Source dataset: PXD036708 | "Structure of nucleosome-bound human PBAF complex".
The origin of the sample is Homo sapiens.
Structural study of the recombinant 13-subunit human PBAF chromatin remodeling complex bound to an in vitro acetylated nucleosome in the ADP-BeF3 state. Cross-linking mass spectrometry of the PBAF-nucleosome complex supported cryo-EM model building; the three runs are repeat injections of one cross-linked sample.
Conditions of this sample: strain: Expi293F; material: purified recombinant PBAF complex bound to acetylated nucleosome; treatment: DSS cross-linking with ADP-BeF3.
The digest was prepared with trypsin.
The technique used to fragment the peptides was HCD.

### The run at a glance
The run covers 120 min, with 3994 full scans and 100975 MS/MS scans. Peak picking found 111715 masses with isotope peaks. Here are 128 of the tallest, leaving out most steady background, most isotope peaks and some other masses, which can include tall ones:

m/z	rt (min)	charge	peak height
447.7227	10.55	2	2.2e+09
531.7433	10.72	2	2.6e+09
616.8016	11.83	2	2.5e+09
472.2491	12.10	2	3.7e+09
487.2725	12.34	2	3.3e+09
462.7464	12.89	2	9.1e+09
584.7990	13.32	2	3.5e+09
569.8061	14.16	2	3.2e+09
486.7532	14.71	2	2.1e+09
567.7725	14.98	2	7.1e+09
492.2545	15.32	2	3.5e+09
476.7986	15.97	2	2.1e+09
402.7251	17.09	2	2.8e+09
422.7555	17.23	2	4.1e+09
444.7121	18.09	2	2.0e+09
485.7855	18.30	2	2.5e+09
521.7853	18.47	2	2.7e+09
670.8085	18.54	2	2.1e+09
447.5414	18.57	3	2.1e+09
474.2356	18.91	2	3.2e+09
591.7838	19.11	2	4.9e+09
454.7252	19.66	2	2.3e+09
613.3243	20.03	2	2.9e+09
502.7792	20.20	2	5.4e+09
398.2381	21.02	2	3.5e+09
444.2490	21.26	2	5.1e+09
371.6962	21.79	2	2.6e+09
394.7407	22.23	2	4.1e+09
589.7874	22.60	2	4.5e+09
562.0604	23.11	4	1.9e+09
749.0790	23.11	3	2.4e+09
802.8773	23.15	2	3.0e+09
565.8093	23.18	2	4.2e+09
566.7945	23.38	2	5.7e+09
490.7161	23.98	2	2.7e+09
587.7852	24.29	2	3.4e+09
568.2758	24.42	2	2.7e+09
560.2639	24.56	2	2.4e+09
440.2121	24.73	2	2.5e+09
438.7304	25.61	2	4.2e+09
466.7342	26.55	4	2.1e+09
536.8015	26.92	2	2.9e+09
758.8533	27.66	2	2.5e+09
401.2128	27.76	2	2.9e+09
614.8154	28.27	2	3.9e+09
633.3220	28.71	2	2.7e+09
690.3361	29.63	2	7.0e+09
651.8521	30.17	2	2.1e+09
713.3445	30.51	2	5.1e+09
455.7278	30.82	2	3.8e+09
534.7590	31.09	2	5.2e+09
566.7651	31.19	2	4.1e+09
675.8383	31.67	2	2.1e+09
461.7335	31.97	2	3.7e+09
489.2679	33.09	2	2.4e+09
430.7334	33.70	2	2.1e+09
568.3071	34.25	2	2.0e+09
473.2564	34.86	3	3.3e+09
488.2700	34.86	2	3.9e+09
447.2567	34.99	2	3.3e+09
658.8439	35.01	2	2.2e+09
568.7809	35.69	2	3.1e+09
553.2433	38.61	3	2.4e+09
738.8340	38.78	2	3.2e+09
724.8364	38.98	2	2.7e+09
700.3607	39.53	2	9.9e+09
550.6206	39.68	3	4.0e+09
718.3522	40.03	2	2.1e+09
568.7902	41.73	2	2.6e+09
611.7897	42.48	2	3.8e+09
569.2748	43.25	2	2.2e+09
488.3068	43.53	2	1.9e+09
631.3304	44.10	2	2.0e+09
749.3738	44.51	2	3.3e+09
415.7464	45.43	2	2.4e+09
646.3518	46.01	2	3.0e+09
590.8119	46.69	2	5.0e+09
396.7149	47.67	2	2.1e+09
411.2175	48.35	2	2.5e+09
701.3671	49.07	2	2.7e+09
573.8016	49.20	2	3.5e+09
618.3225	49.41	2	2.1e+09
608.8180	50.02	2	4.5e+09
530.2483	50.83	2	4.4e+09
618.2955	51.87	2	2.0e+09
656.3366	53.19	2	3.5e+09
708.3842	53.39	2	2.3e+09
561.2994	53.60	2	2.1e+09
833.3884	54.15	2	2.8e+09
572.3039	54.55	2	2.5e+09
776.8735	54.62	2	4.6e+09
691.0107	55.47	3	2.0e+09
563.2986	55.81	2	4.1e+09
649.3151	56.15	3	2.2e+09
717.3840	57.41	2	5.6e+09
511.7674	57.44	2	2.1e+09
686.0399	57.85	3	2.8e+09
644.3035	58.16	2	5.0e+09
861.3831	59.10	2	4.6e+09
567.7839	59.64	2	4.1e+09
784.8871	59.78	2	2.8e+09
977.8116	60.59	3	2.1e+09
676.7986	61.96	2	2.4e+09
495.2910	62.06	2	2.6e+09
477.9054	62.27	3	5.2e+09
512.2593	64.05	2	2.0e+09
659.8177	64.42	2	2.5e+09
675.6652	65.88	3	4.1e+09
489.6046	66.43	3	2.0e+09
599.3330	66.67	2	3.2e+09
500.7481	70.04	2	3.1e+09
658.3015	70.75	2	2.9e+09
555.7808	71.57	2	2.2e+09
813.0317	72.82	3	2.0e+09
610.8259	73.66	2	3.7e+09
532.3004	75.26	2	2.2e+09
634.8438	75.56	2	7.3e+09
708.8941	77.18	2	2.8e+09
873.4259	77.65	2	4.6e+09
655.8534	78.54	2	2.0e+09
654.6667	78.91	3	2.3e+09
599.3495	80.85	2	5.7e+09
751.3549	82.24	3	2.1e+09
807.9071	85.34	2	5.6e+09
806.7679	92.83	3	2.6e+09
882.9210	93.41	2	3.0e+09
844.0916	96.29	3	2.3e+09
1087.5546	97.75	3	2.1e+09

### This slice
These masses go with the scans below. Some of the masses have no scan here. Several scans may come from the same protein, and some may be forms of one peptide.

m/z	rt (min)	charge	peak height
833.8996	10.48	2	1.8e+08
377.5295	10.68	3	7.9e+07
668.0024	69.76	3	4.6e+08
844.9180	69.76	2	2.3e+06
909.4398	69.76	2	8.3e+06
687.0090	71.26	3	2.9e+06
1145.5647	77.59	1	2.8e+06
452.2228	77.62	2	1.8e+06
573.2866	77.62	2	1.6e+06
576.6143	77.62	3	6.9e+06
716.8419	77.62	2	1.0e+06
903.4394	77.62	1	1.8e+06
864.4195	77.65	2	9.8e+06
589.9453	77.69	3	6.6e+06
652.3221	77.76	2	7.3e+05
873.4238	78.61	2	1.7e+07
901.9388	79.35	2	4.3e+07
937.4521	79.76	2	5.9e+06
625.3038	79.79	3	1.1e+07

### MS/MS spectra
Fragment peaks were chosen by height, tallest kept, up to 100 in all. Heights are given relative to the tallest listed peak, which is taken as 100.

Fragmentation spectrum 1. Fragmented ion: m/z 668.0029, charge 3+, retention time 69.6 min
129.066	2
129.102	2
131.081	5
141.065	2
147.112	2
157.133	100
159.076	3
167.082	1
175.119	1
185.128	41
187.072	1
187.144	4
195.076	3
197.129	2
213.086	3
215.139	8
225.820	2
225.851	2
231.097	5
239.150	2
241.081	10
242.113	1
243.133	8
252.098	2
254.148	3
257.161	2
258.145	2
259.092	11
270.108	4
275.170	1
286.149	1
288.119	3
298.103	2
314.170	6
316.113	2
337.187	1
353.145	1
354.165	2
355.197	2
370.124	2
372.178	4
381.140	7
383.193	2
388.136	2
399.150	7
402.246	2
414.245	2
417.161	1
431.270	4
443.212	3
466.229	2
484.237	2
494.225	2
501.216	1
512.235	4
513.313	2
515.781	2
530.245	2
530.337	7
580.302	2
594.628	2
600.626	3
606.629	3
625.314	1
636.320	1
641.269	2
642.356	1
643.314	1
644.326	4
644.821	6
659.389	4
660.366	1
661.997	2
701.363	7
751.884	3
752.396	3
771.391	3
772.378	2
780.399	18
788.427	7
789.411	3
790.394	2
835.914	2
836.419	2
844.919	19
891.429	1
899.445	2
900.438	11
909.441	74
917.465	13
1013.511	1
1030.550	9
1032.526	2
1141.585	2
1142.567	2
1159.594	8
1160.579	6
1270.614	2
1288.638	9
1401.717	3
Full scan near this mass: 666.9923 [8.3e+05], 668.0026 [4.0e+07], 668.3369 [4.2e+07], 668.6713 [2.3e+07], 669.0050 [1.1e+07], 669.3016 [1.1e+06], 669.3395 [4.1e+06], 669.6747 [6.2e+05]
Proposed peptide: AIEEGTLEEIEEEVRQK 99%
From: SWI/SNF-related matrix-associated actin-dependent regulator of chromatin subfamily A member 4 (SMARCA4, P51532)
Assignments:
129.102: y_1-H2O
131.081: int GT-CO
141.065: int GT-H2O
147.112: y_1
157.133: a_2
159.076: int GT
185.128: b_2
187.072: int EG
187.144: int TL-CO
197.129: int TL-H2O
215.139: int TL
231.097: int EE-CO
241.081: int EE-H2O
243.133: int IE
257.161: y_4-NH3 2+
258.145: y_2-NH3
259.092: int EE
270.108: int EGT-H2O
275.170: y_2
288.119: int EGT
298.103: int EEG-H2O
314.170: b_3
316.113: int EEG
354.165: int IEE-H2O
370.124: int EEE-H2O
372.178: int IEE
388.136: int EEE
414.245: y_3-NH3
417.161: int EEGT
431.270: y_3
443.212: b_4
501.216: int EEIE
513.313: y_4-NH3
515.781: y_8 2+
530.337: y_4
580.302: y_9 2+
606.629: y_15 3+
642.356: y_5-NH3
644.326: y_16 3+
644.821: y_10 2+
659.389: y_5
661.997: precursor-H2O 3+
701.363: y_11 2+
751.884: y_12 2+
771.391: y_6-NH3
780.399: y_13 2+
788.427: y_6
835.914: y_14-H2O 2+
836.419: y_14-H2O 2+ M+1
844.919: y_14 2+
899.445: y_7-H2O
900.438: y_7-NH3
909.441: y_15 2+
917.465: y_7
1013.511: y_8-NH3
1030.550: y_8
1141.585: y_9-H2O
1142.567: y_9-NH3
1159.594: y_9
1270.614: y_10-H2O
1288.638: y_10
1401.717: y_11

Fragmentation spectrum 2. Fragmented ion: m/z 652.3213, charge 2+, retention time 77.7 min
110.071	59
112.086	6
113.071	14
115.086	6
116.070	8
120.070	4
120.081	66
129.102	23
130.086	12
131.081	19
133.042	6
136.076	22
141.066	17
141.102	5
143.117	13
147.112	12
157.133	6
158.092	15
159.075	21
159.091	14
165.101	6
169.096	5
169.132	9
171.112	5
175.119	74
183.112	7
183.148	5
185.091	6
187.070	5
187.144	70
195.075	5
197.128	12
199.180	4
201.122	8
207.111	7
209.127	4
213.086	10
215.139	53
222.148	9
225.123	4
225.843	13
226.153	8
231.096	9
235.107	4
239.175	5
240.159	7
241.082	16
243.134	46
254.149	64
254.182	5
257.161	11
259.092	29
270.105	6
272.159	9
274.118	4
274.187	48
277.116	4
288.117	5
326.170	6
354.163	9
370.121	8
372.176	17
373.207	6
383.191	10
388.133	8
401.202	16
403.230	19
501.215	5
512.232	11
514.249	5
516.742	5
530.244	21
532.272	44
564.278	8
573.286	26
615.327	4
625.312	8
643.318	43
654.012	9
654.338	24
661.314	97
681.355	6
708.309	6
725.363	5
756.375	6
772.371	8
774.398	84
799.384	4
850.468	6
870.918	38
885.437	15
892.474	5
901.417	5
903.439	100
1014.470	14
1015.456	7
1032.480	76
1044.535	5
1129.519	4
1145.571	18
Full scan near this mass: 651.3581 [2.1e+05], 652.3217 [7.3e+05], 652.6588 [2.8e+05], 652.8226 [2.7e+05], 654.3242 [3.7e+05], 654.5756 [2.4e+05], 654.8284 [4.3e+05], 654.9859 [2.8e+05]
Proposed peptide: GTLEEIEEEVR 99%
From: SWI/SNF-related matrix-associated actin-dependent regulator of chromatin subfamily A member 4 (SMARCA4, P51532)
Assignments:
112.086: imm R-NH3
131.081: a_2
141.066: b_2-H2O
158.092: y_1-NH3
159.075: b_2
175.119: y_1
187.144: int TL-CO
197.128: int TL-H2O
215.139: int TL
225.123: int LE-H2O
231.096: int EE-CO
241.082: int EE-H2O
243.134: int LE
254.149: b_3-H2O
257.161: y_2-NH3
259.092: int EE
272.159: b_3
274.187: y_2
354.163: int LEE-H2O
370.121: int EEE-H2O
372.176: int LEE
373.207: a_4
383.191: b_4-H2O
388.133: int EEE
401.202: b_4
403.230: y_3
501.215: int EEIE
512.232: b_5-H2O
516.742: y_8 2+
530.244: b_5
532.272: y_4
564.278: y_9-H2O 2+
573.286: y_9 2+
625.312: b_6-H2O
661.314: y_5
772.371: b_7
774.398: y_6
885.437: y_7-H2O
901.417: b_8
903.439: y_7
1014.470: y_8-H2O
1015.456: y_8-NH3
1032.480: y_8
1129.519: b_10
1145.571: y_9

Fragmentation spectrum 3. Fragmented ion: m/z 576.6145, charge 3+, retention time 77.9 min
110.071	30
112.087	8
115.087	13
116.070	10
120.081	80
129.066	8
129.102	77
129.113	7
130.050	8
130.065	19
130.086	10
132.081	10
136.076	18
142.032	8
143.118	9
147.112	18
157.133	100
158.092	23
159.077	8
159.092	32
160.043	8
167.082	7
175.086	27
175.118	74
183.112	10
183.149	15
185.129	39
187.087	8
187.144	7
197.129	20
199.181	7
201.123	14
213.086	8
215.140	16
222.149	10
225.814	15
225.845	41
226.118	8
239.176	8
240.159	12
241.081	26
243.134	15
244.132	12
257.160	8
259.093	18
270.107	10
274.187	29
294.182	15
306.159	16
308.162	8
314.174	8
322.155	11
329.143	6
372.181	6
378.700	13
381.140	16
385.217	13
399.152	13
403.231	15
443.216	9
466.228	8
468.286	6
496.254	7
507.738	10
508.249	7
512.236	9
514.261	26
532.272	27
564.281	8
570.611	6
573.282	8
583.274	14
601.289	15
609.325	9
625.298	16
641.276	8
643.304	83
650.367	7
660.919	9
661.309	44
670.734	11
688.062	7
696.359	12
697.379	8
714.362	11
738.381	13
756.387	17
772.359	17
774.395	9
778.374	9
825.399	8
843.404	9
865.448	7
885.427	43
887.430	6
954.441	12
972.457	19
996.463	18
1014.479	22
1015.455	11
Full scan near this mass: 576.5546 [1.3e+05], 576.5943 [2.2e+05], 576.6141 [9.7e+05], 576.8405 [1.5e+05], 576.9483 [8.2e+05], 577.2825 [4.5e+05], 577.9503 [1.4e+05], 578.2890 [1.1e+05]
Proposed peptide: AIEEGTLEEIE(-18.01)EEVR 50%; alternatively AIEEGTLEEIEE(-18.01)EVR 30%; alternatively AIEEGTLEEIEEE(-18.01)VR 10%
From: SWI/SNF-related matrix-associated actin-dependent regulator of chromatin subfamily A member 4 (SMARCA4, P51532)
Assignments, taking the likeliest candidate:
112.087: imm R-NH3
129.113: imm R
157.133: a_2
158.092: y_1-NH3
159.077: int GT
175.118: y_1
185.129: b_2
187.144: int TL-CO
197.129: int TL-H2O
213.086: int E(-18.01)E-CO
215.140: int TL
241.081: int E(-18.01)E
243.134: int IE
257.160: y_2-NH3
259.093: int EE
274.187: y_2
314.174: b_3
322.155: y_5 2+
378.700: y_6 2+
385.217: y_3-H2O
403.231: y_3
443.216: b_4
507.738: y_8 2+
514.261: y_4-H2O
532.272: y_4
564.281: y_9 2+
570.611: precursor-H2O 3+
583.274: b_6-H2O
601.289: b_6
625.298: y_5-H2O
643.304: y_5
696.359: b_7-H2O
714.362: b_7
738.381: y_6-H2O
756.387: y_6
772.359: y_13 2+
825.399: b_8-H2O
843.404: b_8
885.427: y_7
954.441: b_9-H2O
972.457: b_9
996.463: y_8-H2O
1014.479: y_8

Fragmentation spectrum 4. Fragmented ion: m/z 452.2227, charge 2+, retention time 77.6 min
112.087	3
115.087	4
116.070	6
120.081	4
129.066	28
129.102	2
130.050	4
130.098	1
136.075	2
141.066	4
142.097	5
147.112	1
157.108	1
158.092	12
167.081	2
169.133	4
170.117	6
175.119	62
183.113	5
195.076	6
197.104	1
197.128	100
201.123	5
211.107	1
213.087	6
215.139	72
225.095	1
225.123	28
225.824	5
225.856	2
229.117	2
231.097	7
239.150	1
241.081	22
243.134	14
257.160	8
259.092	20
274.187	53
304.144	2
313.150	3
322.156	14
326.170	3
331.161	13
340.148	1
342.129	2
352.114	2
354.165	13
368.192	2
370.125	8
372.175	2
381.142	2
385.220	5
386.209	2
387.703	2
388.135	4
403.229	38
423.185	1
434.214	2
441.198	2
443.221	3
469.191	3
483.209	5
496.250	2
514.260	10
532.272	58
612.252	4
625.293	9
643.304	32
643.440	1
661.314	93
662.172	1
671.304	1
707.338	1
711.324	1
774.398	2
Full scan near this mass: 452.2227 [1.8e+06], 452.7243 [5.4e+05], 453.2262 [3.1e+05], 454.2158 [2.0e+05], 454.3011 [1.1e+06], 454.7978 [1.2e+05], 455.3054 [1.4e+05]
Relative to scan 2, the neutral mass is about 400.20 Da lighter. Recurring here: scan 2's y_1, y_2, y_3, y_4, y_5 and y_6. Moved by the same mass: scan 2's b_7 to 372.175 (b_3 here).
Proposed peptide: EIEEEVR 99%
From: SWI/SNF-related matrix-associated actin-dependent regulator of chromatin subfamily A member 4 (SMARCA4, P51532) (or a close relative)
Assignments:
112.087: imm R-NH3
157.108: y_1-H2O
158.092: y_1-NH3
175.119: y_1
201.123: int EV-CO
211.107: int EV-H2O
215.139: a_2
225.123: b_2-H2O
229.117: int EV
231.097: int EE-CO
241.081: int EE-H2O
243.134: b_2
257.160: y_2-NH3
259.092: int EE
274.187: y_2
322.156: y_5-H2O 2+
331.161: y_5 2+
354.165: b_3-H2O
370.125: int EEE-H2O
372.175: b_3
385.220: y_3-H2O
387.703: y_6 2+
388.135: int EEE
403.229: y_3
443.221: precursor-H2O 2+
483.209: b_4-H2O
514.260: y_4-H2O
532.272: y_4
612.252: b_5-H2O
643.304: y_5-H2O
661.314: y_5
711.324: b_6-H2O
774.398: y_6

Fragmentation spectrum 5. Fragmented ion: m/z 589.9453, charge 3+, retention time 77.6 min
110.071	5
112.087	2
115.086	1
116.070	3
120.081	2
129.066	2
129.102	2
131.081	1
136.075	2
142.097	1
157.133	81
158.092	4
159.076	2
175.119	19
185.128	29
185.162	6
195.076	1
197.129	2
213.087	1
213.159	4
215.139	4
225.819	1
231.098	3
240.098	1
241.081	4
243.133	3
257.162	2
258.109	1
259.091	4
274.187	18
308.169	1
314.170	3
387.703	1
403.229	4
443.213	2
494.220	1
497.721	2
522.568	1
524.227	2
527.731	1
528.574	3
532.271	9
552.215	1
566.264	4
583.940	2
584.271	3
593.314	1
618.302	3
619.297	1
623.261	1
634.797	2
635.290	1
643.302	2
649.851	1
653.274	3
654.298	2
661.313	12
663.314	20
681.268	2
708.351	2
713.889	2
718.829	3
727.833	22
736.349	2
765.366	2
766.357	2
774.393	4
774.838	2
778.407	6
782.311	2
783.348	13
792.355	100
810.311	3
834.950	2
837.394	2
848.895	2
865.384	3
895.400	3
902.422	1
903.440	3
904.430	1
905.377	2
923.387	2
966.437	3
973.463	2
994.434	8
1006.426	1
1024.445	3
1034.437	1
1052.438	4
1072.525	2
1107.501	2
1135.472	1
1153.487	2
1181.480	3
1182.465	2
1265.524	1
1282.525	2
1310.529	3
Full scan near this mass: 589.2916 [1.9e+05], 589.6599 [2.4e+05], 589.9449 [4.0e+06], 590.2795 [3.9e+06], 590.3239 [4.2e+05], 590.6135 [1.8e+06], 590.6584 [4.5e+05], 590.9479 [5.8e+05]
Relative to scan 1, this peptide measures about 234.17 Da lighter. Recurring here: scan 1's b_2, b_3 and b_4. Shifted by that mass, divided by the ion's charge: scan 1's y_10 2+ to 527.731 (y_8 2+ here), y_12 2+ to 634.797 (y_10 2+ here), y_13 2+ to 663.314 (y_11 2+ here), y_14 2+ to 727.833 (y_12 2+ here), y_15 2+ to 792.355 (y_13 2+ here).
Proposed peptide: AIEEGTLEEIEEEVR + a sodium ion in place of a proton (+21.982 Da) (site open) 90%
From: SWI/SNF-related matrix-associated actin-dependent regulator of chromatin subfamily A member 4 (SMARCA4, P51532)
Assignments:
112.087: imm R-NH3
131.081: int GT-CO
157.133: a_2
158.092: y_1-NH3
159.076: int GT
175.119: y_1
185.128: b_2
197.129: int TL-H2O
215.139: int TL
231.098: int EE-CO
241.081: int EE-H2O
243.133: int IE
257.162: y_2-NH3
259.091: int EE
274.187: y_2
314.170: b_3
387.703: y_6 2+
403.229: y_3
443.213: b_4
527.731: y_8 2+
528.574: y_13 3+
532.271: y_4
566.264: y_14 3+
583.940: precursor-H2O 3+
584.271: precursor-H2O 3+ M+1
634.797: y_10 2+
643.302: y_5-H2O
661.313: y_5
663.314: y_11 2+
718.829: y_12-H2O 2+
727.833: y_12 2+
774.393: y_6
783.348: y_13-H2O 2+
792.355: y_13 2+
837.394: a_8
848.895: y_14 2+
865.384: b_8
903.440: y_7
966.437: a_9
994.434: b_9

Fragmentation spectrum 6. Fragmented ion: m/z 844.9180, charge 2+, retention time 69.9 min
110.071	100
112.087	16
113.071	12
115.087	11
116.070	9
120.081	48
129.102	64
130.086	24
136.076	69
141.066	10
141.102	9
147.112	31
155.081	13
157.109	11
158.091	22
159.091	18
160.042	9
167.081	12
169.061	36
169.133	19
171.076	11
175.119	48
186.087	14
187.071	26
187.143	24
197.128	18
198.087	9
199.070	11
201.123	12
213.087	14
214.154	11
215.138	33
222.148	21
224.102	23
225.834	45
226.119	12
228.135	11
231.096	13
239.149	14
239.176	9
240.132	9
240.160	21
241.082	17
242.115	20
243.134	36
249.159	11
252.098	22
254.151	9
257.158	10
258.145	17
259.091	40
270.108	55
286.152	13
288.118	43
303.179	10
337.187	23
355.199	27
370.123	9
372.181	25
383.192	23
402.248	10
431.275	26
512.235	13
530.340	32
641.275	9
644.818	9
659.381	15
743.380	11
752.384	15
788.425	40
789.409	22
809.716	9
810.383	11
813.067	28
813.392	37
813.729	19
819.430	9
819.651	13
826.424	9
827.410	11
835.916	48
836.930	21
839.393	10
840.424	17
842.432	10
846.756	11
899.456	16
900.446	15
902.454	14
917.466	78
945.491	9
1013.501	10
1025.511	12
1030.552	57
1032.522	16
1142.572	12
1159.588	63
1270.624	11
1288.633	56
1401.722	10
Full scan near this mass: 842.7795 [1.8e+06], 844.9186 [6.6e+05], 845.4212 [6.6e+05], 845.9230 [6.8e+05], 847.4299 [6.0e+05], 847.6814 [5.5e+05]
Relative to scan 1, this peptide measures about 313.17 Da lighter. The two peak together, so the shorter may have broken off the longer in the ion source. Recurring here: that scan's y_5, y_6, y_7, y_8, y_9, y_10, y_10 2+ and y_11.
Proposed peptide: EGTLEEIEEEVRQK 99%
From: SWI/SNF-related matrix-associated actin-dependent regulator of chromatin subfamily A member 4 (SMARCA4, P51532)
Assignments:
112.087: imm R-NH3
129.102: y_1-H2O
130.086: y_1-NH3
147.112: y_1
169.061: b_2-H2O
187.071: b_2
257.158: y_2-H2O
258.145: y_2-NH3
270.108: b_3-H2O
288.118: b_3
383.192: b_4-H2O
431.275: y_3
512.235: b_5-H2O
530.340: y_4
641.275: b_6-H2O
644.818: y_10 2+
659.381: y_5
743.380: y_12-NH3 2+
788.425: y_6
835.916: precursor-H2O 2+
899.456: y_7-H2O
900.446: y_7-NH3
917.466: y_7
1030.552: y_8
1142.572: y_9-NH3
1159.588: y_9
1270.624: y_10-H2O
1288.633: y_10
1401.722: y_11

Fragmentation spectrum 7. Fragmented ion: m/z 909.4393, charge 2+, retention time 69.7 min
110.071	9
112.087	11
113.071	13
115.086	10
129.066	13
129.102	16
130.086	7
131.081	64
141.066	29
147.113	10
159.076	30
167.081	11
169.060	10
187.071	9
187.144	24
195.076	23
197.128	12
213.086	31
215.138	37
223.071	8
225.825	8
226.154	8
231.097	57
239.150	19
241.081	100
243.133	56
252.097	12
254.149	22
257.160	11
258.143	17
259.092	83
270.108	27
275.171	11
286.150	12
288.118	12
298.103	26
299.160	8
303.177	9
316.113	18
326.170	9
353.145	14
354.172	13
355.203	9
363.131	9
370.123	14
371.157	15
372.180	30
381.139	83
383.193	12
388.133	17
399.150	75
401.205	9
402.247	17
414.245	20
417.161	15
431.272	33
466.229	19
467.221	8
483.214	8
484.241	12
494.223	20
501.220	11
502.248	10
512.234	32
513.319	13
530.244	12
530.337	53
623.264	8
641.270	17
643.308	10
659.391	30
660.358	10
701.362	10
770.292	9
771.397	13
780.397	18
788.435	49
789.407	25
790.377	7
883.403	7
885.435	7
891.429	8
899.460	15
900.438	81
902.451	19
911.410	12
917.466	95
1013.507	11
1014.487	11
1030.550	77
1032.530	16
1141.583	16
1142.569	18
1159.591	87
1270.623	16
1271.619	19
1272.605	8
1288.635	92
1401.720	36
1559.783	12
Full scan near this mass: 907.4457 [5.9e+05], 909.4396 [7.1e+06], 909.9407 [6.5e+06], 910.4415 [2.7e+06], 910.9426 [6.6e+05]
Relative to scan 6, this peptide measures about 129.04 Da heavier. The two peak together, so the shorter may have broken off the longer in the ion source. Recurring here: that scan's y_1, y_3, y_4, y_7, y_8, y_9, y_10 and y_11. Moved by the same mass: scan 6's b_2 to 316.113 (b_3 here), b_3 to 417.161 (b_4 here).
Proposed peptide: EEGTLEEIEEEVRQK 99%
From: SWI/SNF-related matrix-associated actin-dependent regulator of chromatin subfamily A member 4 (SMARCA4, P51532)
Assignments:
112.087: imm R-NH3
129.102: y_1-H2O
130.086: y_1-NH3
131.081: int GT-CO
141.066: int GT-H2O
147.113: y_1
159.076: int GT
169.060: int EG-H2O
187.071: int EG
187.144: int TL-CO
197.128: int TL-H2O
215.138: int TL
231.097: a_2
241.081: b_2-H2O
243.133: int LE
257.160: y_2-H2O
258.143: y_2-NH3
259.092: b_2
275.171: y_2
288.118: a_3
298.103: b_3-H2O
316.113: b_3
370.123: int EEE-H2O
388.133: int EEE
399.150: b_4-H2O
401.205: int EGTL
414.245: y_3-NH3
417.161: b_4
431.272: y_3
501.220: int EEIE
502.248: a_5
512.234: b_5-H2O
530.244: b_5
530.337: y_4
641.270: b_6-H2O
701.362: y_11 2+
771.397: y_6-NH3
780.397: y_13 2+
883.403: b_8-H2O
899.460: y_7-H2O
900.438: precursor-H2O 2+
917.466: y_7
1030.550: y_8
1141.583: y_9-H2O
1142.569: y_9-NH3
1159.591: y_9
1270.623: y_10-H2O
1271.619: y_10-NH3
1288.635: y_10
1401.720: y_11
1559.783: y_13

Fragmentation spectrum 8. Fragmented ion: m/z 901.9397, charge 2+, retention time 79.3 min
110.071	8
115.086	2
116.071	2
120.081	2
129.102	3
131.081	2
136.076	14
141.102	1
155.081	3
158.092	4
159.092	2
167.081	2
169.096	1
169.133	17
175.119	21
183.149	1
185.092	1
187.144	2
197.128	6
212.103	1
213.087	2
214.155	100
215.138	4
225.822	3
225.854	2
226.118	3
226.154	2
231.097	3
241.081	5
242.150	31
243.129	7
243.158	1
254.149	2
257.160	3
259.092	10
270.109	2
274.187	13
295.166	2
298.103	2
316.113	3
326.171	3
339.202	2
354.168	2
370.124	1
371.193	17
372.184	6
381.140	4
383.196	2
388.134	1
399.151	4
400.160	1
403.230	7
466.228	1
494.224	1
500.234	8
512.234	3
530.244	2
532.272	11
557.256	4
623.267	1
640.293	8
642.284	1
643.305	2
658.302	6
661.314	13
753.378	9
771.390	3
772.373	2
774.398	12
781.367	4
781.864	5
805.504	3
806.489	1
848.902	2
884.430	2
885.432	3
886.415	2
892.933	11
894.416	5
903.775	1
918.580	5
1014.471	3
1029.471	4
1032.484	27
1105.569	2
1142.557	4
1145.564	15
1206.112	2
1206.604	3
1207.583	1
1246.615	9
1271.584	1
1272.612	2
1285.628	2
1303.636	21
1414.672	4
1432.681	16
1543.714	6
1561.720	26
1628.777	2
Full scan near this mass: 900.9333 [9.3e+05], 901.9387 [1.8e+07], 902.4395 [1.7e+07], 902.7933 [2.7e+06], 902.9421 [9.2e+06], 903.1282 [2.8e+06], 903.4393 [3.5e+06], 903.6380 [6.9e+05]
Proposed peptide: (+57.02)-AIEEGTLEEIEEEVR 35%
From: SWI/SNF-related matrix-associated actin-dependent regulator of chromatin subfamily A member 4 (SMARCA4, P51532), if the peptide is right
Assignments:
158.092: y_1-NH3
175.119: y_1
187.144: int TL-CO
197.128: int TL-H2O
214.155: a_2
215.138: int TL
231.097: int EE-CO
241.081: int EE-H2O
242.150: b_2
257.160: y_2-NH3
259.092: int EE
274.187: y_2
298.103: int EEG-H2O
316.113: int EEG
370.124: int EEE-H2O
371.193: b_3
388.134: int EEE
403.230: y_3
500.234: b_4
532.272: y_4
557.256: b_5
640.293: b_6-H2O
643.305: y_5-H2O
658.302: b_6
661.314: y_5
753.378: b_7-H2O
771.390: b_7
774.398: y_6
781.367: y_13 2+
781.864: y_13 2+ M+1
885.432: y_7-H2O
886.415: y_7-NH3
892.933: precursor-H2O 2+
1014.471: y_8-H2O
1029.471: b_9
1032.484: y_8
1142.557: b_10
1145.564: y_9
1246.615: y_10
1285.628: y_11-H2O
1303.636: y_11
1414.672: y_12-H2O
1432.681: y_12
1543.714: y_13-H2O
1561.720: y_13

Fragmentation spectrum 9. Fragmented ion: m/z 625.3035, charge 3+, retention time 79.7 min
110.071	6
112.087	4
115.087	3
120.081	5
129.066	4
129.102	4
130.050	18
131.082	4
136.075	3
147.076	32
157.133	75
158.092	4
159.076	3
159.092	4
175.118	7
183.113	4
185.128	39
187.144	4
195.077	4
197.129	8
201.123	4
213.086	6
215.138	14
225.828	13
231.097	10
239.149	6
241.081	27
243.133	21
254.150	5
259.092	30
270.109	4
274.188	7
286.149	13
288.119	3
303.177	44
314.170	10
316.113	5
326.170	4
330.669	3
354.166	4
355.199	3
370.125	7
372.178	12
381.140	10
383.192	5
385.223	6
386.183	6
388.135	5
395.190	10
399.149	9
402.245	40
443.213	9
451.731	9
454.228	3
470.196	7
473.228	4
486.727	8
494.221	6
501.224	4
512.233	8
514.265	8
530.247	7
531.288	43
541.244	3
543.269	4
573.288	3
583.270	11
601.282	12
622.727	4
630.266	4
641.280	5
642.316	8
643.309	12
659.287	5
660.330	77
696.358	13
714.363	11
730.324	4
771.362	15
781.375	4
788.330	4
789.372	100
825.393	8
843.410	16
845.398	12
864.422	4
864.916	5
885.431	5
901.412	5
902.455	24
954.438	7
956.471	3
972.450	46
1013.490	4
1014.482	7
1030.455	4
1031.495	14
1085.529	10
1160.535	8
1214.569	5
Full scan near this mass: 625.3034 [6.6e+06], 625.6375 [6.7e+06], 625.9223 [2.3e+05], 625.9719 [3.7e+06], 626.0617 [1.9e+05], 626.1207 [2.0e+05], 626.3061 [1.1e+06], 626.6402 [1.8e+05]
Relative to scan 1, the neutral mass is about 128.10 Da lighter. Shared peaks include that scan's b_2, b_3 and b_4. Moved by the same mass: scan 1's y_2 to 147.076 (y_1 here), y_3 to 303.177 (y_2 here), y_4 to 402.245 (y_3 here), y_5 to 531.288 (y_4 here), y_6 to 660.330 (y_5 here).
Proposed peptide: AIEEGTLEEIEEEVRQ 99%
From: SWI/SNF-related matrix-associated actin-dependent regulator of chromatin subfamily A member 4 (SMARCA4, P51532)
Assignments:
112.087: imm R-NH3
129.066: y_1-H2O
130.050: y_1-NH3
131.082: int GT-CO
147.076: y_1
157.133: a_2
159.076: int GT
185.128: b_2
187.144: int TL-CO
197.129: int TL-H2O
215.138: int TL
231.097: int EE-CO
241.081: int EE-H2O
243.133: int IE
259.092: int EE
270.109: int EGT-H2O
286.149: y_2-NH3
288.119: int EGT
303.177: y_2
314.170: b_3
316.113: int EEG
330.669: y_5 2+
354.166: int IEE-H2O
370.125: int EEE-H2O
372.178: int IEE
385.223: y_3-NH3
386.183: y_6-H2O 2+
388.135: int EEE
395.190: y_6 2+
402.245: y_3
443.213: b_4
451.731: y_7 2+
514.265: y_4-NH3
531.288: y_4
573.288: a_6
583.270: b_6-H2O
601.282: b_6
642.316: y_5-H2O
643.309: y_5-NH3
660.330: y_5
696.358: b_7-H2O
714.363: b_7
771.362: y_6-H2O
789.372: y_6
825.393: b_8-H2O
843.410: b_8
845.398: y_14 2+
864.422: b_15 2+
864.916: b_15 2+ M+1
885.431: y_7-NH3
902.455: y_7
954.438: b_9-H2O
972.450: b_9
1013.490: y_8-H2O
1031.495: y_8
1085.529: b_10
1160.535: y_9
1214.569: b_11

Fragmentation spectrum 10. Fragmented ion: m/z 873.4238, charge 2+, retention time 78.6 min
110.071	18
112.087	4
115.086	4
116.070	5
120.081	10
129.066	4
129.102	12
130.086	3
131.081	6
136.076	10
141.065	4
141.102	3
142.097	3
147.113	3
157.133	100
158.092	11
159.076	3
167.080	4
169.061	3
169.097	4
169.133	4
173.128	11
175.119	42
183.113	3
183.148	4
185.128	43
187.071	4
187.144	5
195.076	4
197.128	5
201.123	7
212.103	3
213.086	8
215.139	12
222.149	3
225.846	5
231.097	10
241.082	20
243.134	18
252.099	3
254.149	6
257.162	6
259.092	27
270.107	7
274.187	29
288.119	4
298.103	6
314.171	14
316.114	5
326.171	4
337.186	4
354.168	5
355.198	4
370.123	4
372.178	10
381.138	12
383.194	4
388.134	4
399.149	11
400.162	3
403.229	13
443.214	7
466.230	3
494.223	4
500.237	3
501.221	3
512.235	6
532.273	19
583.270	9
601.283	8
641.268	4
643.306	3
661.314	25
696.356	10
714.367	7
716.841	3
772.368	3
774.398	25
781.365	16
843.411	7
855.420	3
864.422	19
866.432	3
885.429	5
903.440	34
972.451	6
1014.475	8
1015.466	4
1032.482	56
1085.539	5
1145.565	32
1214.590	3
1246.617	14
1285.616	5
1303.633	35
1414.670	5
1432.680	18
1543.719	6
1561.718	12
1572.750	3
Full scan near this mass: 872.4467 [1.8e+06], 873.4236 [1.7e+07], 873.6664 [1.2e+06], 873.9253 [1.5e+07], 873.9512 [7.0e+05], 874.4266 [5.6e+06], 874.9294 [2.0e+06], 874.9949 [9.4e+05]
Relative to scan 5, the neutral mass is about 21.98 Da lighter. The peaks in common include scan 5's b_4, y_1, y_2, y_3, y_4, y_5, y_6 and y_7. Moved by the same mass, divided by the ion's charge: scan 5's b_8 to 843.411, b_9 to 972.451, y_12 2+ to 716.841, y_13 2+ to 781.365.
Proposed peptide: AIEEGTLEEIEEEVR 99%
From: SWI/SNF-related matrix-associated actin-dependent regulator of chromatin subfamily A member 4 (SMARCA4, P51532)
Assignments:
112.087: imm R-NH3
131.081: int GT-CO
141.065: int GT-H2O
157.133: a_2
158.092: y_1-NH3
159.076: int GT
169.061: int EG-H2O
175.119: y_1
185.128: b_2
187.071: int EG
187.144: int TL-CO
197.128: int TL-H2O
215.139: int TL
231.097: int EE-CO
241.082: int EE-H2O
243.134: int IE
257.162: y_2-NH3
259.092: int EE
270.107: int EGT-H2O
274.187: y_2
288.119: int EGT
298.103: int EEG-H2O
314.171: b_3
316.114: int EEG
354.168: int IEE-H2O
370.123: int EEE-H2O
372.178: int IEE
388.134: int EEE
403.229: y_3
443.214: b_4
500.237: b_5
501.221: int EEIE
532.273: y_4
583.270: b_6-H2O
601.283: b_6
643.306: y_5-H2O
661.314: y_5
696.356: b_7-H2O
714.367: b_7
716.841: y_12 2+
774.398: y_6
781.365: y_13 2+
843.411: b_8
864.422: precursor-H2O 2+
885.429: y_7-H2O
903.440: y_7
972.451: b_9
1014.475: y_8-H2O
1015.466: y_8-NH3
1032.482: y_8
1085.539: b_10
1145.565: y_9
1246.617: y_10
1285.616: y_11-H2O
1303.633: y_11
1414.670: y_12-H2O
1432.680: y_12
1543.719: y_13-H2O
1561.718: y_13

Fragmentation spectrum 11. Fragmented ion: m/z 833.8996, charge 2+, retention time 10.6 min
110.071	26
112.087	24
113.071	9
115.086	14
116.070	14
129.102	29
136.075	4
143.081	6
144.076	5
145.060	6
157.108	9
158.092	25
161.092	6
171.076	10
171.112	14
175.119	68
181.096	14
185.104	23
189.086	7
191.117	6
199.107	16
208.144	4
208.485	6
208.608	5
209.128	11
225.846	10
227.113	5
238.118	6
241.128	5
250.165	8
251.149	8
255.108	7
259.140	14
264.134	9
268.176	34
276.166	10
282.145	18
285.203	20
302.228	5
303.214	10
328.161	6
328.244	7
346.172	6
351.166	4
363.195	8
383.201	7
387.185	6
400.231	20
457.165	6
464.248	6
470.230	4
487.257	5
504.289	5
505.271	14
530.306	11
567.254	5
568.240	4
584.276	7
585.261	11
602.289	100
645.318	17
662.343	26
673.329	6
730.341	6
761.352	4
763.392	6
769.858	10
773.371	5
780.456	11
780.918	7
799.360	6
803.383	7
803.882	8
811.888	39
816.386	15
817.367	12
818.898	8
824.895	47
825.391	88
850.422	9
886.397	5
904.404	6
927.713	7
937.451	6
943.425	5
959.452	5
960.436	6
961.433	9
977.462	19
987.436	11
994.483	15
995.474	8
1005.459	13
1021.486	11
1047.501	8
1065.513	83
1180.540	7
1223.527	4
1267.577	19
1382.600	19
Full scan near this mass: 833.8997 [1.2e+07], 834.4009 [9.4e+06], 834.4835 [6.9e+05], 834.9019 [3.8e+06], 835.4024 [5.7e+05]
Proposed peptide: KRDSDAGSSTPTTSTR 99%
From: SWI/SNF-related matrix-associated actin-dependent regulator of chromatin subfamily A member 4 (SMARCA4, P51532)
Assignments:
112.087: imm R-NH3
145.060: int GS
157.108: y_1-H2O
158.092: y_1-NH3
161.092: int ST-CO
171.076: int ST-H2O
171.112: int TP-CO
175.119: y_1
181.096: int TP-H2O
189.086: int ST
199.107: int TP
259.140: y_2-NH3
268.176: b_2-NH3
276.166: y_2
285.203: b_2
346.172: y_3-NH3
363.195: y_3
383.201: b_3-NH3
387.185: int STPT
400.231: b_3
464.248: y_4
470.230: b_4-NH3
487.257: b_4
584.276: b_5-H2O
585.261: b_5-NH3
602.289: b_5
645.318: y_6-NH3
662.343: y_6
673.329: b_6
730.341: b_7
761.352: y_15-NH3 2+
763.392: y_7
769.858: y_15 2+
799.360: b_8-H2O
817.367: b_8
824.895: precursor-H2O 2+
825.391: precursor-NH3 2+
850.422: y_8
886.397: b_9-H2O
904.404: b_9
937.451: y_9
977.462: y_10-NH3
987.436: b_10-H2O
994.483: y_10
1005.459: b_10
1047.501: y_11-H2O
1065.513: y_11
1180.540: y_12
1267.577: y_13
1382.600: y_14

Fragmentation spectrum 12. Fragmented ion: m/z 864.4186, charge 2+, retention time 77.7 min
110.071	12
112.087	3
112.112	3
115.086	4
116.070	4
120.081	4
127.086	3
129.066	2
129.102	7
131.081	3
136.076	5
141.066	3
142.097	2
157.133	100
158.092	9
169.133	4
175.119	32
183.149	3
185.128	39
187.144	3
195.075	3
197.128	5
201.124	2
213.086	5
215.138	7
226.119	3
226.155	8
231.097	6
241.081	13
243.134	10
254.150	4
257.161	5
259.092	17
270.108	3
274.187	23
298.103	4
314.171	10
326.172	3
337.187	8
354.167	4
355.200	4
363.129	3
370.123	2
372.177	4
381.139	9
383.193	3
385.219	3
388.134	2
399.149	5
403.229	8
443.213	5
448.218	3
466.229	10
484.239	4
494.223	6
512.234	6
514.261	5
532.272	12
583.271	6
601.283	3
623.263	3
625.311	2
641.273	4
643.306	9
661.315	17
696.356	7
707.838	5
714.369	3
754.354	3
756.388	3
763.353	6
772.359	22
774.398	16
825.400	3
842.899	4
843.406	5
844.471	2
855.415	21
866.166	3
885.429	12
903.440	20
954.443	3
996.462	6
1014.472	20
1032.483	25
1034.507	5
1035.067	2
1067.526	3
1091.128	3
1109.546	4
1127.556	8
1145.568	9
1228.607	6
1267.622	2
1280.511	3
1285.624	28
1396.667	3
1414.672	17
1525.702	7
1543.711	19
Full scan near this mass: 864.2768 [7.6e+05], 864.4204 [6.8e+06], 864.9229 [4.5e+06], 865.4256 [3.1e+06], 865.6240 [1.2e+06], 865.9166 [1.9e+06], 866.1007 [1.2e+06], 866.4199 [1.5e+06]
Proposed peptide: AIEEGTLEE(-18.01)IEEEVR 45%; alternatively AIEEGTLE(-18.01)EIEEEVR 40%
From: SWI/SNF-related matrix-associated actin-dependent regulator of chromatin subfamily A member 4 (SMARCA4, P51532)
Assignments, taking the likeliest candidate:
112.087: imm R-NH3
157.133: a_2
158.092: y_1-NH3
175.119: y_1
185.128: b_2
187.144: int TL-CO
197.128: int TL-H2O
213.086: int EE(-18.01)-CO
215.138: int TL
231.097: int EE-CO
241.081: int EE(-18.01)
243.134: int IE
257.161: y_2-NH3
259.092: int EE
274.187: y_2
314.171: b_3
354.167: int LEE(-18.01)
370.123: int EEE-H2O
372.177: int IEE
385.219: y_3-H2O
388.134: int EEE
403.229: y_3
443.213: b_4
514.261: y_4-H2O
532.272: y_4
583.271: b_6-H2O
601.283: b_6
661.315: y_5
696.356: b_7-H2O
707.838: y_12 2+
714.369: b_7
756.388: y_6-H2O
763.353: y_13-H2O 2+
772.359: y_13 2+
774.398: y_6
825.400: b_8-H2O
843.406: b_8
855.415: precursor-H2O 2+
885.429: y_7
954.443: b_9
996.462: y_8-H2O
1014.472: y_8
1067.526: b_10
1109.546: y_9-H2O
1127.556: y_9
1228.607: y_10
1267.622: y_11-H2O
1285.624: y_11
1396.667: y_12-H2O
1414.672: y_12
1525.702: y_13-H2O
1543.711: y_13

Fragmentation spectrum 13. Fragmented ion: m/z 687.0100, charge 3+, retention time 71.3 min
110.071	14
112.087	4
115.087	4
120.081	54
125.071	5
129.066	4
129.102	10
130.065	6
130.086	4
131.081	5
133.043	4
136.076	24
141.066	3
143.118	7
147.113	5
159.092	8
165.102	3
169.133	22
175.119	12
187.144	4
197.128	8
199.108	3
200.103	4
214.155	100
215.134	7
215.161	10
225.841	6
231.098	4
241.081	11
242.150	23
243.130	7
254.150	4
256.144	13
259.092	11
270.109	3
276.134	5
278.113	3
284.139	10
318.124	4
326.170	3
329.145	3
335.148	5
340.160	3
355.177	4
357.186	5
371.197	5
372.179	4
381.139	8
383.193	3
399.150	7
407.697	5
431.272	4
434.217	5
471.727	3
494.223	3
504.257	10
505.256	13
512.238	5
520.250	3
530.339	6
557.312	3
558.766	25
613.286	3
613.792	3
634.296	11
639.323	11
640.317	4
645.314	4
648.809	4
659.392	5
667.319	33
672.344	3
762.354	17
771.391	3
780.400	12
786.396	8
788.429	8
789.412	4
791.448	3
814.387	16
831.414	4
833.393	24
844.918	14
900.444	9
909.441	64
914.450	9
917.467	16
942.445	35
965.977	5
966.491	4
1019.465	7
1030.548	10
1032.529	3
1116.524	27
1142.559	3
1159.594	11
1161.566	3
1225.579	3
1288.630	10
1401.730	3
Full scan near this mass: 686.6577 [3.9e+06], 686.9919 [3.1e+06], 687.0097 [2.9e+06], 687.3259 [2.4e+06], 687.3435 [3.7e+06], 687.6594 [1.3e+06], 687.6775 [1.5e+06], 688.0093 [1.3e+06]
Compared with scan 1, the neutral mass is about 57.02 Da heavier. Recurring here: that scan's y_7, y_8, y_9, y_10, y_11, y_13 2+, y_14 2+ and y_15 2+. Moved by the same mass: scan 1's b_2 to 242.150, b_3 to 371.197.
Proposed peptide: (+57.02)-AIEEGTLEEIEEEVRQK 80%
From: SWI/SNF-related matrix-associated actin-dependent regulator of chromatin subfamily A member 4 (SMARCA4, P51532), if the peptide is right
Assignments:
112.087: imm R-NH3
129.066: b_1
129.102: y_1-H2O
130.086: y_1-NH3
147.113: y_1
214.155: a_2
242.150: b_2
371.197: b_3
372.179: int IEE
431.272: y_3
530.339: y_4
659.392: y_5
771.391: b_7
780.400: y_13 2+
788.429: y_6
844.918: y_14 2+
900.444: b_8
909.441: y_15 2+
917.467: y_7
965.977: y_16 2+
1030.548: y_8
1142.559: b_10
1159.594: y_9
1288.630: y_10
1401.730: y_11

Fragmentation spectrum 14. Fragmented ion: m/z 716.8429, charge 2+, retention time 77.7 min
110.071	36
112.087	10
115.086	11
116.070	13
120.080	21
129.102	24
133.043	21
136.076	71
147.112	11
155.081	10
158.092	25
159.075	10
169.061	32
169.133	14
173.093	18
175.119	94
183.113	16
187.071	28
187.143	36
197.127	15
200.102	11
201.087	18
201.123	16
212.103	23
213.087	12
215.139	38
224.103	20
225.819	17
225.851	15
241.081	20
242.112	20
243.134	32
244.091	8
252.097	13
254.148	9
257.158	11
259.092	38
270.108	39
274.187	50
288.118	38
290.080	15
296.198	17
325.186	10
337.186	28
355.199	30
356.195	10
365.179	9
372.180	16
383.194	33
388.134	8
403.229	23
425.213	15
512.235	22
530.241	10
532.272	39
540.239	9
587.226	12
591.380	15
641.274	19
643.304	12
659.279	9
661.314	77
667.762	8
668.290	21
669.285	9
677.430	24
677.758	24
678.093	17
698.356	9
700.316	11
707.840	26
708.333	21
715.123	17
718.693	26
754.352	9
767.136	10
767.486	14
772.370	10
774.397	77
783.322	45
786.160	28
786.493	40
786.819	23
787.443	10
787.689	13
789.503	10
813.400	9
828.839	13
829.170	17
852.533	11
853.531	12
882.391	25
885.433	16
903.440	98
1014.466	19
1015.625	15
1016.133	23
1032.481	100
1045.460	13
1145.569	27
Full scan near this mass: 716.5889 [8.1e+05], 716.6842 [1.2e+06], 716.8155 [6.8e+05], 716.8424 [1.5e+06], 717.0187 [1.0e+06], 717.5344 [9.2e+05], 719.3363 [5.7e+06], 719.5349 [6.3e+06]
Against scan 2, the neutral mass is about 129.04 Da heavier. The peaks in common include that scan's y_2, y_3, y_4, y_5, y_6, y_7, y_8 and y_9. Moved by the same mass: that scan's b_2 to 288.118 (b_3 here), b_4 to 530.241 (b_5 here).
Proposed peptide: EGTLEEIEEEVR 99%
From: SWI/SNF-related matrix-associated actin-dependent regulator of chromatin subfamily A member 4 (SMARCA4, P51532)
Assignments:
112.087: imm R-NH3
158.092: y_1-NH3
159.075: a_2
169.061: b_2-H2O
175.119: y_1
187.071: b_2
187.143: int TL-CO
197.127: int TL-H2O
215.139: int TL
241.081: int EE-H2O
243.134: int LE
257.158: y_2-NH3
259.092: int EE
270.108: b_3-H2O
274.187: y_2
288.118: b_3
383.194: b_4-H2O
388.134: int EEE
403.229: y_3
512.235: b_5-H2O
530.241: b_5
532.272: y_4
641.274: b_6-H2O
643.304: y_5-H2O
661.314: y_5
707.840: precursor-H2O 2+
708.333: precursor-NH3 2+
772.370: b_7
774.397: y_6
885.433: y_7-H2O
903.440: y_7
1014.466: y_8-H2O
1032.481: y_8
1145.569: y_9

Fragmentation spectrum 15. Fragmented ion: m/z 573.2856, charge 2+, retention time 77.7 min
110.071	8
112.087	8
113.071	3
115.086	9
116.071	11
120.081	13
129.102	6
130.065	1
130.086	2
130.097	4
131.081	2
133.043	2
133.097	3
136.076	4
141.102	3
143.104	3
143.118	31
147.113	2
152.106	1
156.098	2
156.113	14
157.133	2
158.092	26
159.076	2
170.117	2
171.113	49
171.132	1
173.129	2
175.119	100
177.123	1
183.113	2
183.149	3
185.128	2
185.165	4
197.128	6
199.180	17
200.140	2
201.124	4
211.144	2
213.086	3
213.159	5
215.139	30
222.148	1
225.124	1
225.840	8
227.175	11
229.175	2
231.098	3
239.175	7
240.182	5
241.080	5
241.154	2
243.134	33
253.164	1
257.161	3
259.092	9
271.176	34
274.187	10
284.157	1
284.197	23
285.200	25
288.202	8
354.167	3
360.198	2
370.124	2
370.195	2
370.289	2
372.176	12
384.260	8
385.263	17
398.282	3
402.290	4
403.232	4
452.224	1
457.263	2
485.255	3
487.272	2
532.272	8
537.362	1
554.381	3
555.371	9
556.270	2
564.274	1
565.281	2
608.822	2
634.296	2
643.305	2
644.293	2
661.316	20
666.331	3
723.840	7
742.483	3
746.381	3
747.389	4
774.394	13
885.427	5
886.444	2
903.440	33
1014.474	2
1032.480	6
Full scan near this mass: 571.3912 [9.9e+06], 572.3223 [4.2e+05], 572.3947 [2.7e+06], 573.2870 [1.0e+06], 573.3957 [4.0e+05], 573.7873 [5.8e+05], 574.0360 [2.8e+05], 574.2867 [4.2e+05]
Against scan 2, this peptide measures about 158.07 Da lighter. Shared peaks include scan 2's y_1, y_2, y_3, y_4, y_5, y_6, y_7 and y_8. Shifted by that mass: that scan's b_4 to 243.134 (b_2 here), b_5 to 372.176 (b_3 here).
Proposed peptide: LEEIEEEVR 99%
From: SWI/SNF-related matrix-associated actin-dependent regulator of chromatin subfamily A member 4 (SMARCA4, P51532)
Assignments:
112.087: imm R-NH3
158.092: y_1-NH3
175.119: y_1
215.139: a_2
225.124: b_2-H2O
231.098: int EE-CO
241.080: int EE-H2O
243.134: b_2
257.161: y_2-NH3
259.092: int EE
274.187: y_2
354.167: b_3-H2O
372.176: b_3
403.232: y_3
452.224: y_7 2+
457.263: a_4
485.255: b_4
532.272: y_4
643.305: y_5-H2O
644.293: y_5-NH3
661.316: y_5
774.394: y_6
885.427: y_7-H2O
903.440: y_7
1014.474: y_8-H2O
1032.480: y_8

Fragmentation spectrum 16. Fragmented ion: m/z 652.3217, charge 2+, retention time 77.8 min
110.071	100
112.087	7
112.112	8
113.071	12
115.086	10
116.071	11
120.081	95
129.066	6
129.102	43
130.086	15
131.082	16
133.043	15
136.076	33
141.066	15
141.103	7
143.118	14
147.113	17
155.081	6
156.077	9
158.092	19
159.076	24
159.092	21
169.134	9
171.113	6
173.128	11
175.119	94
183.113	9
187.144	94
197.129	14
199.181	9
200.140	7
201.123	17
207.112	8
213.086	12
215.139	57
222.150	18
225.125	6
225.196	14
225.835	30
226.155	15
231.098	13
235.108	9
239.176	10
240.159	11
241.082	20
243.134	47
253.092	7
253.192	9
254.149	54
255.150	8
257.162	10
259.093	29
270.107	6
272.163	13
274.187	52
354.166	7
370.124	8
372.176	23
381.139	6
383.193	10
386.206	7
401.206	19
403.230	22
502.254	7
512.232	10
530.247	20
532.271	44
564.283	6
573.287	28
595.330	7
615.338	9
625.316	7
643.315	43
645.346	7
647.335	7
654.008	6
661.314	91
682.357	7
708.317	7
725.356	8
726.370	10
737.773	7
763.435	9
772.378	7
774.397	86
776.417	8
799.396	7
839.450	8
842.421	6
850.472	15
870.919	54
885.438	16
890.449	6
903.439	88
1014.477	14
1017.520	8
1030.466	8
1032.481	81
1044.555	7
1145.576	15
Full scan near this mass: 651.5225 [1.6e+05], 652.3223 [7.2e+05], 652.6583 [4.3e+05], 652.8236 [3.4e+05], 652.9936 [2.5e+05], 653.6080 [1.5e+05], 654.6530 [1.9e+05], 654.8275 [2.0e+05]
Same precursor as scan 2 and at about the same time. The peaks in common include scan 2's y_3, y_4, y_5, y_6, y_7, y_8, y_9 and y_9 2+.
Proposed peptide: GTLEEIEEEVR 99%
From: SWI/SNF-related matrix-associated actin-dependent regulator of chromatin subfamily A member 4 (SMARCA4, P51532)
Assignments:
112.087: imm R-NH3
131.082: a_2
141.066: b_2-H2O
158.092: y_1-NH3
159.076: b_2
175.119: y_1
187.144: int TL-CO
197.129: int TL-H2O
215.139: int TL
225.125: int LE-H2O
231.098: int EE-CO
241.082: int EE-H2O
243.134: int LE
254.149: b_3-H2O
257.162: y_2-NH3
259.093: int EE
272.163: b_3
274.187: y_2
354.166: int LEE-H2O
372.176: int LEE
383.193: b_4-H2O
386.206: y_3-NH3
401.206: b_4
403.230: y_3
512.232: b_5-H2O
530.247: b_5
532.271: y_4
564.283: y_9-H2O 2+
573.287: y_9 2+
625.316: b_6-H2O
643.315: precursor-H2O 2+
661.314: y_5
772.378: b_7
774.397: y_6
885.438: y_7-H2O
903.439: y_7
1014.477: y_8-H2O
1030.466: b_9
1032.481: y_8
1145.576: y_9

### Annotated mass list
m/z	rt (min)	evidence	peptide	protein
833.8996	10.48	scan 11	KRDSDAGSSTPTTSTR	SMARCA4
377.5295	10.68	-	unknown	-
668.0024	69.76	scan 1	AIEEGTLEEIEEEVRQK	SMARCA4
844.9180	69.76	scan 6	EGTLEEIEEEVRQK	SMARCA4
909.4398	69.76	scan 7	EEGTLEEIEEEVRQK	SMARCA4
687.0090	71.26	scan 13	(+57.02)-AIEEGTLEEIEEEVRQK (uncertain)	SMARCA4, if the peptide is right
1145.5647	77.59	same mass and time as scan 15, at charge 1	LEEIEEEVR	SMARCA4
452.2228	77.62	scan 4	EIEEEVR	SMARCA4 (or a close relative)
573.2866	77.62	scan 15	LEEIEEEVR	SMARCA4
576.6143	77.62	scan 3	AIEEGTLEEIE(-18.01)EEVR (site uncertain)	SMARCA4
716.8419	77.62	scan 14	EGTLEEIEEEVR	SMARCA4
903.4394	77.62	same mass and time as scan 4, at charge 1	EIEEEVR	SMARCA4 (or a close relative)
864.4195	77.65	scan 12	AIEEGTLEE(-18.01)IEEEVR (site uncertain)	SMARCA4
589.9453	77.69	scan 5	AIEEGTLEEIEEEVR with a sodium ion in place of a proton (+21.982 Da) (unlocalised)	SMARCA4
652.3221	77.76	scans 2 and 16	GTLEEIEEEVR	SMARCA4
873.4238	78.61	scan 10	AIEEGTLEEIEEEVR	SMARCA4
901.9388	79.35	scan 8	(+57.02)-AIEEGTLEEIEEEVR (only a guess)	SMARCA4, if the peptide is right
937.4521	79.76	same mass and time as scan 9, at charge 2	AIEEGTLEEIEEEVRQ	SMARCA4
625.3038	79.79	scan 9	AIEEGTLEEIEEEVRQ	SMARCA4

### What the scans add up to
- Scans 1, 2, 3, 4, 5, 6, 7, 9, 10, 11, 12, 14, 15 and 16: 10 peptides of SWI/SNF-related matrix-associated actin-dependent regulator of chromatin subfamily A member 4 (SMARCA4, P51532). These scans cover residues 1391-1407 and 1414-1429 of its 1647 residues. 1 of the peptides could also come from a close relative. Scans 8 and 13 may belong here too.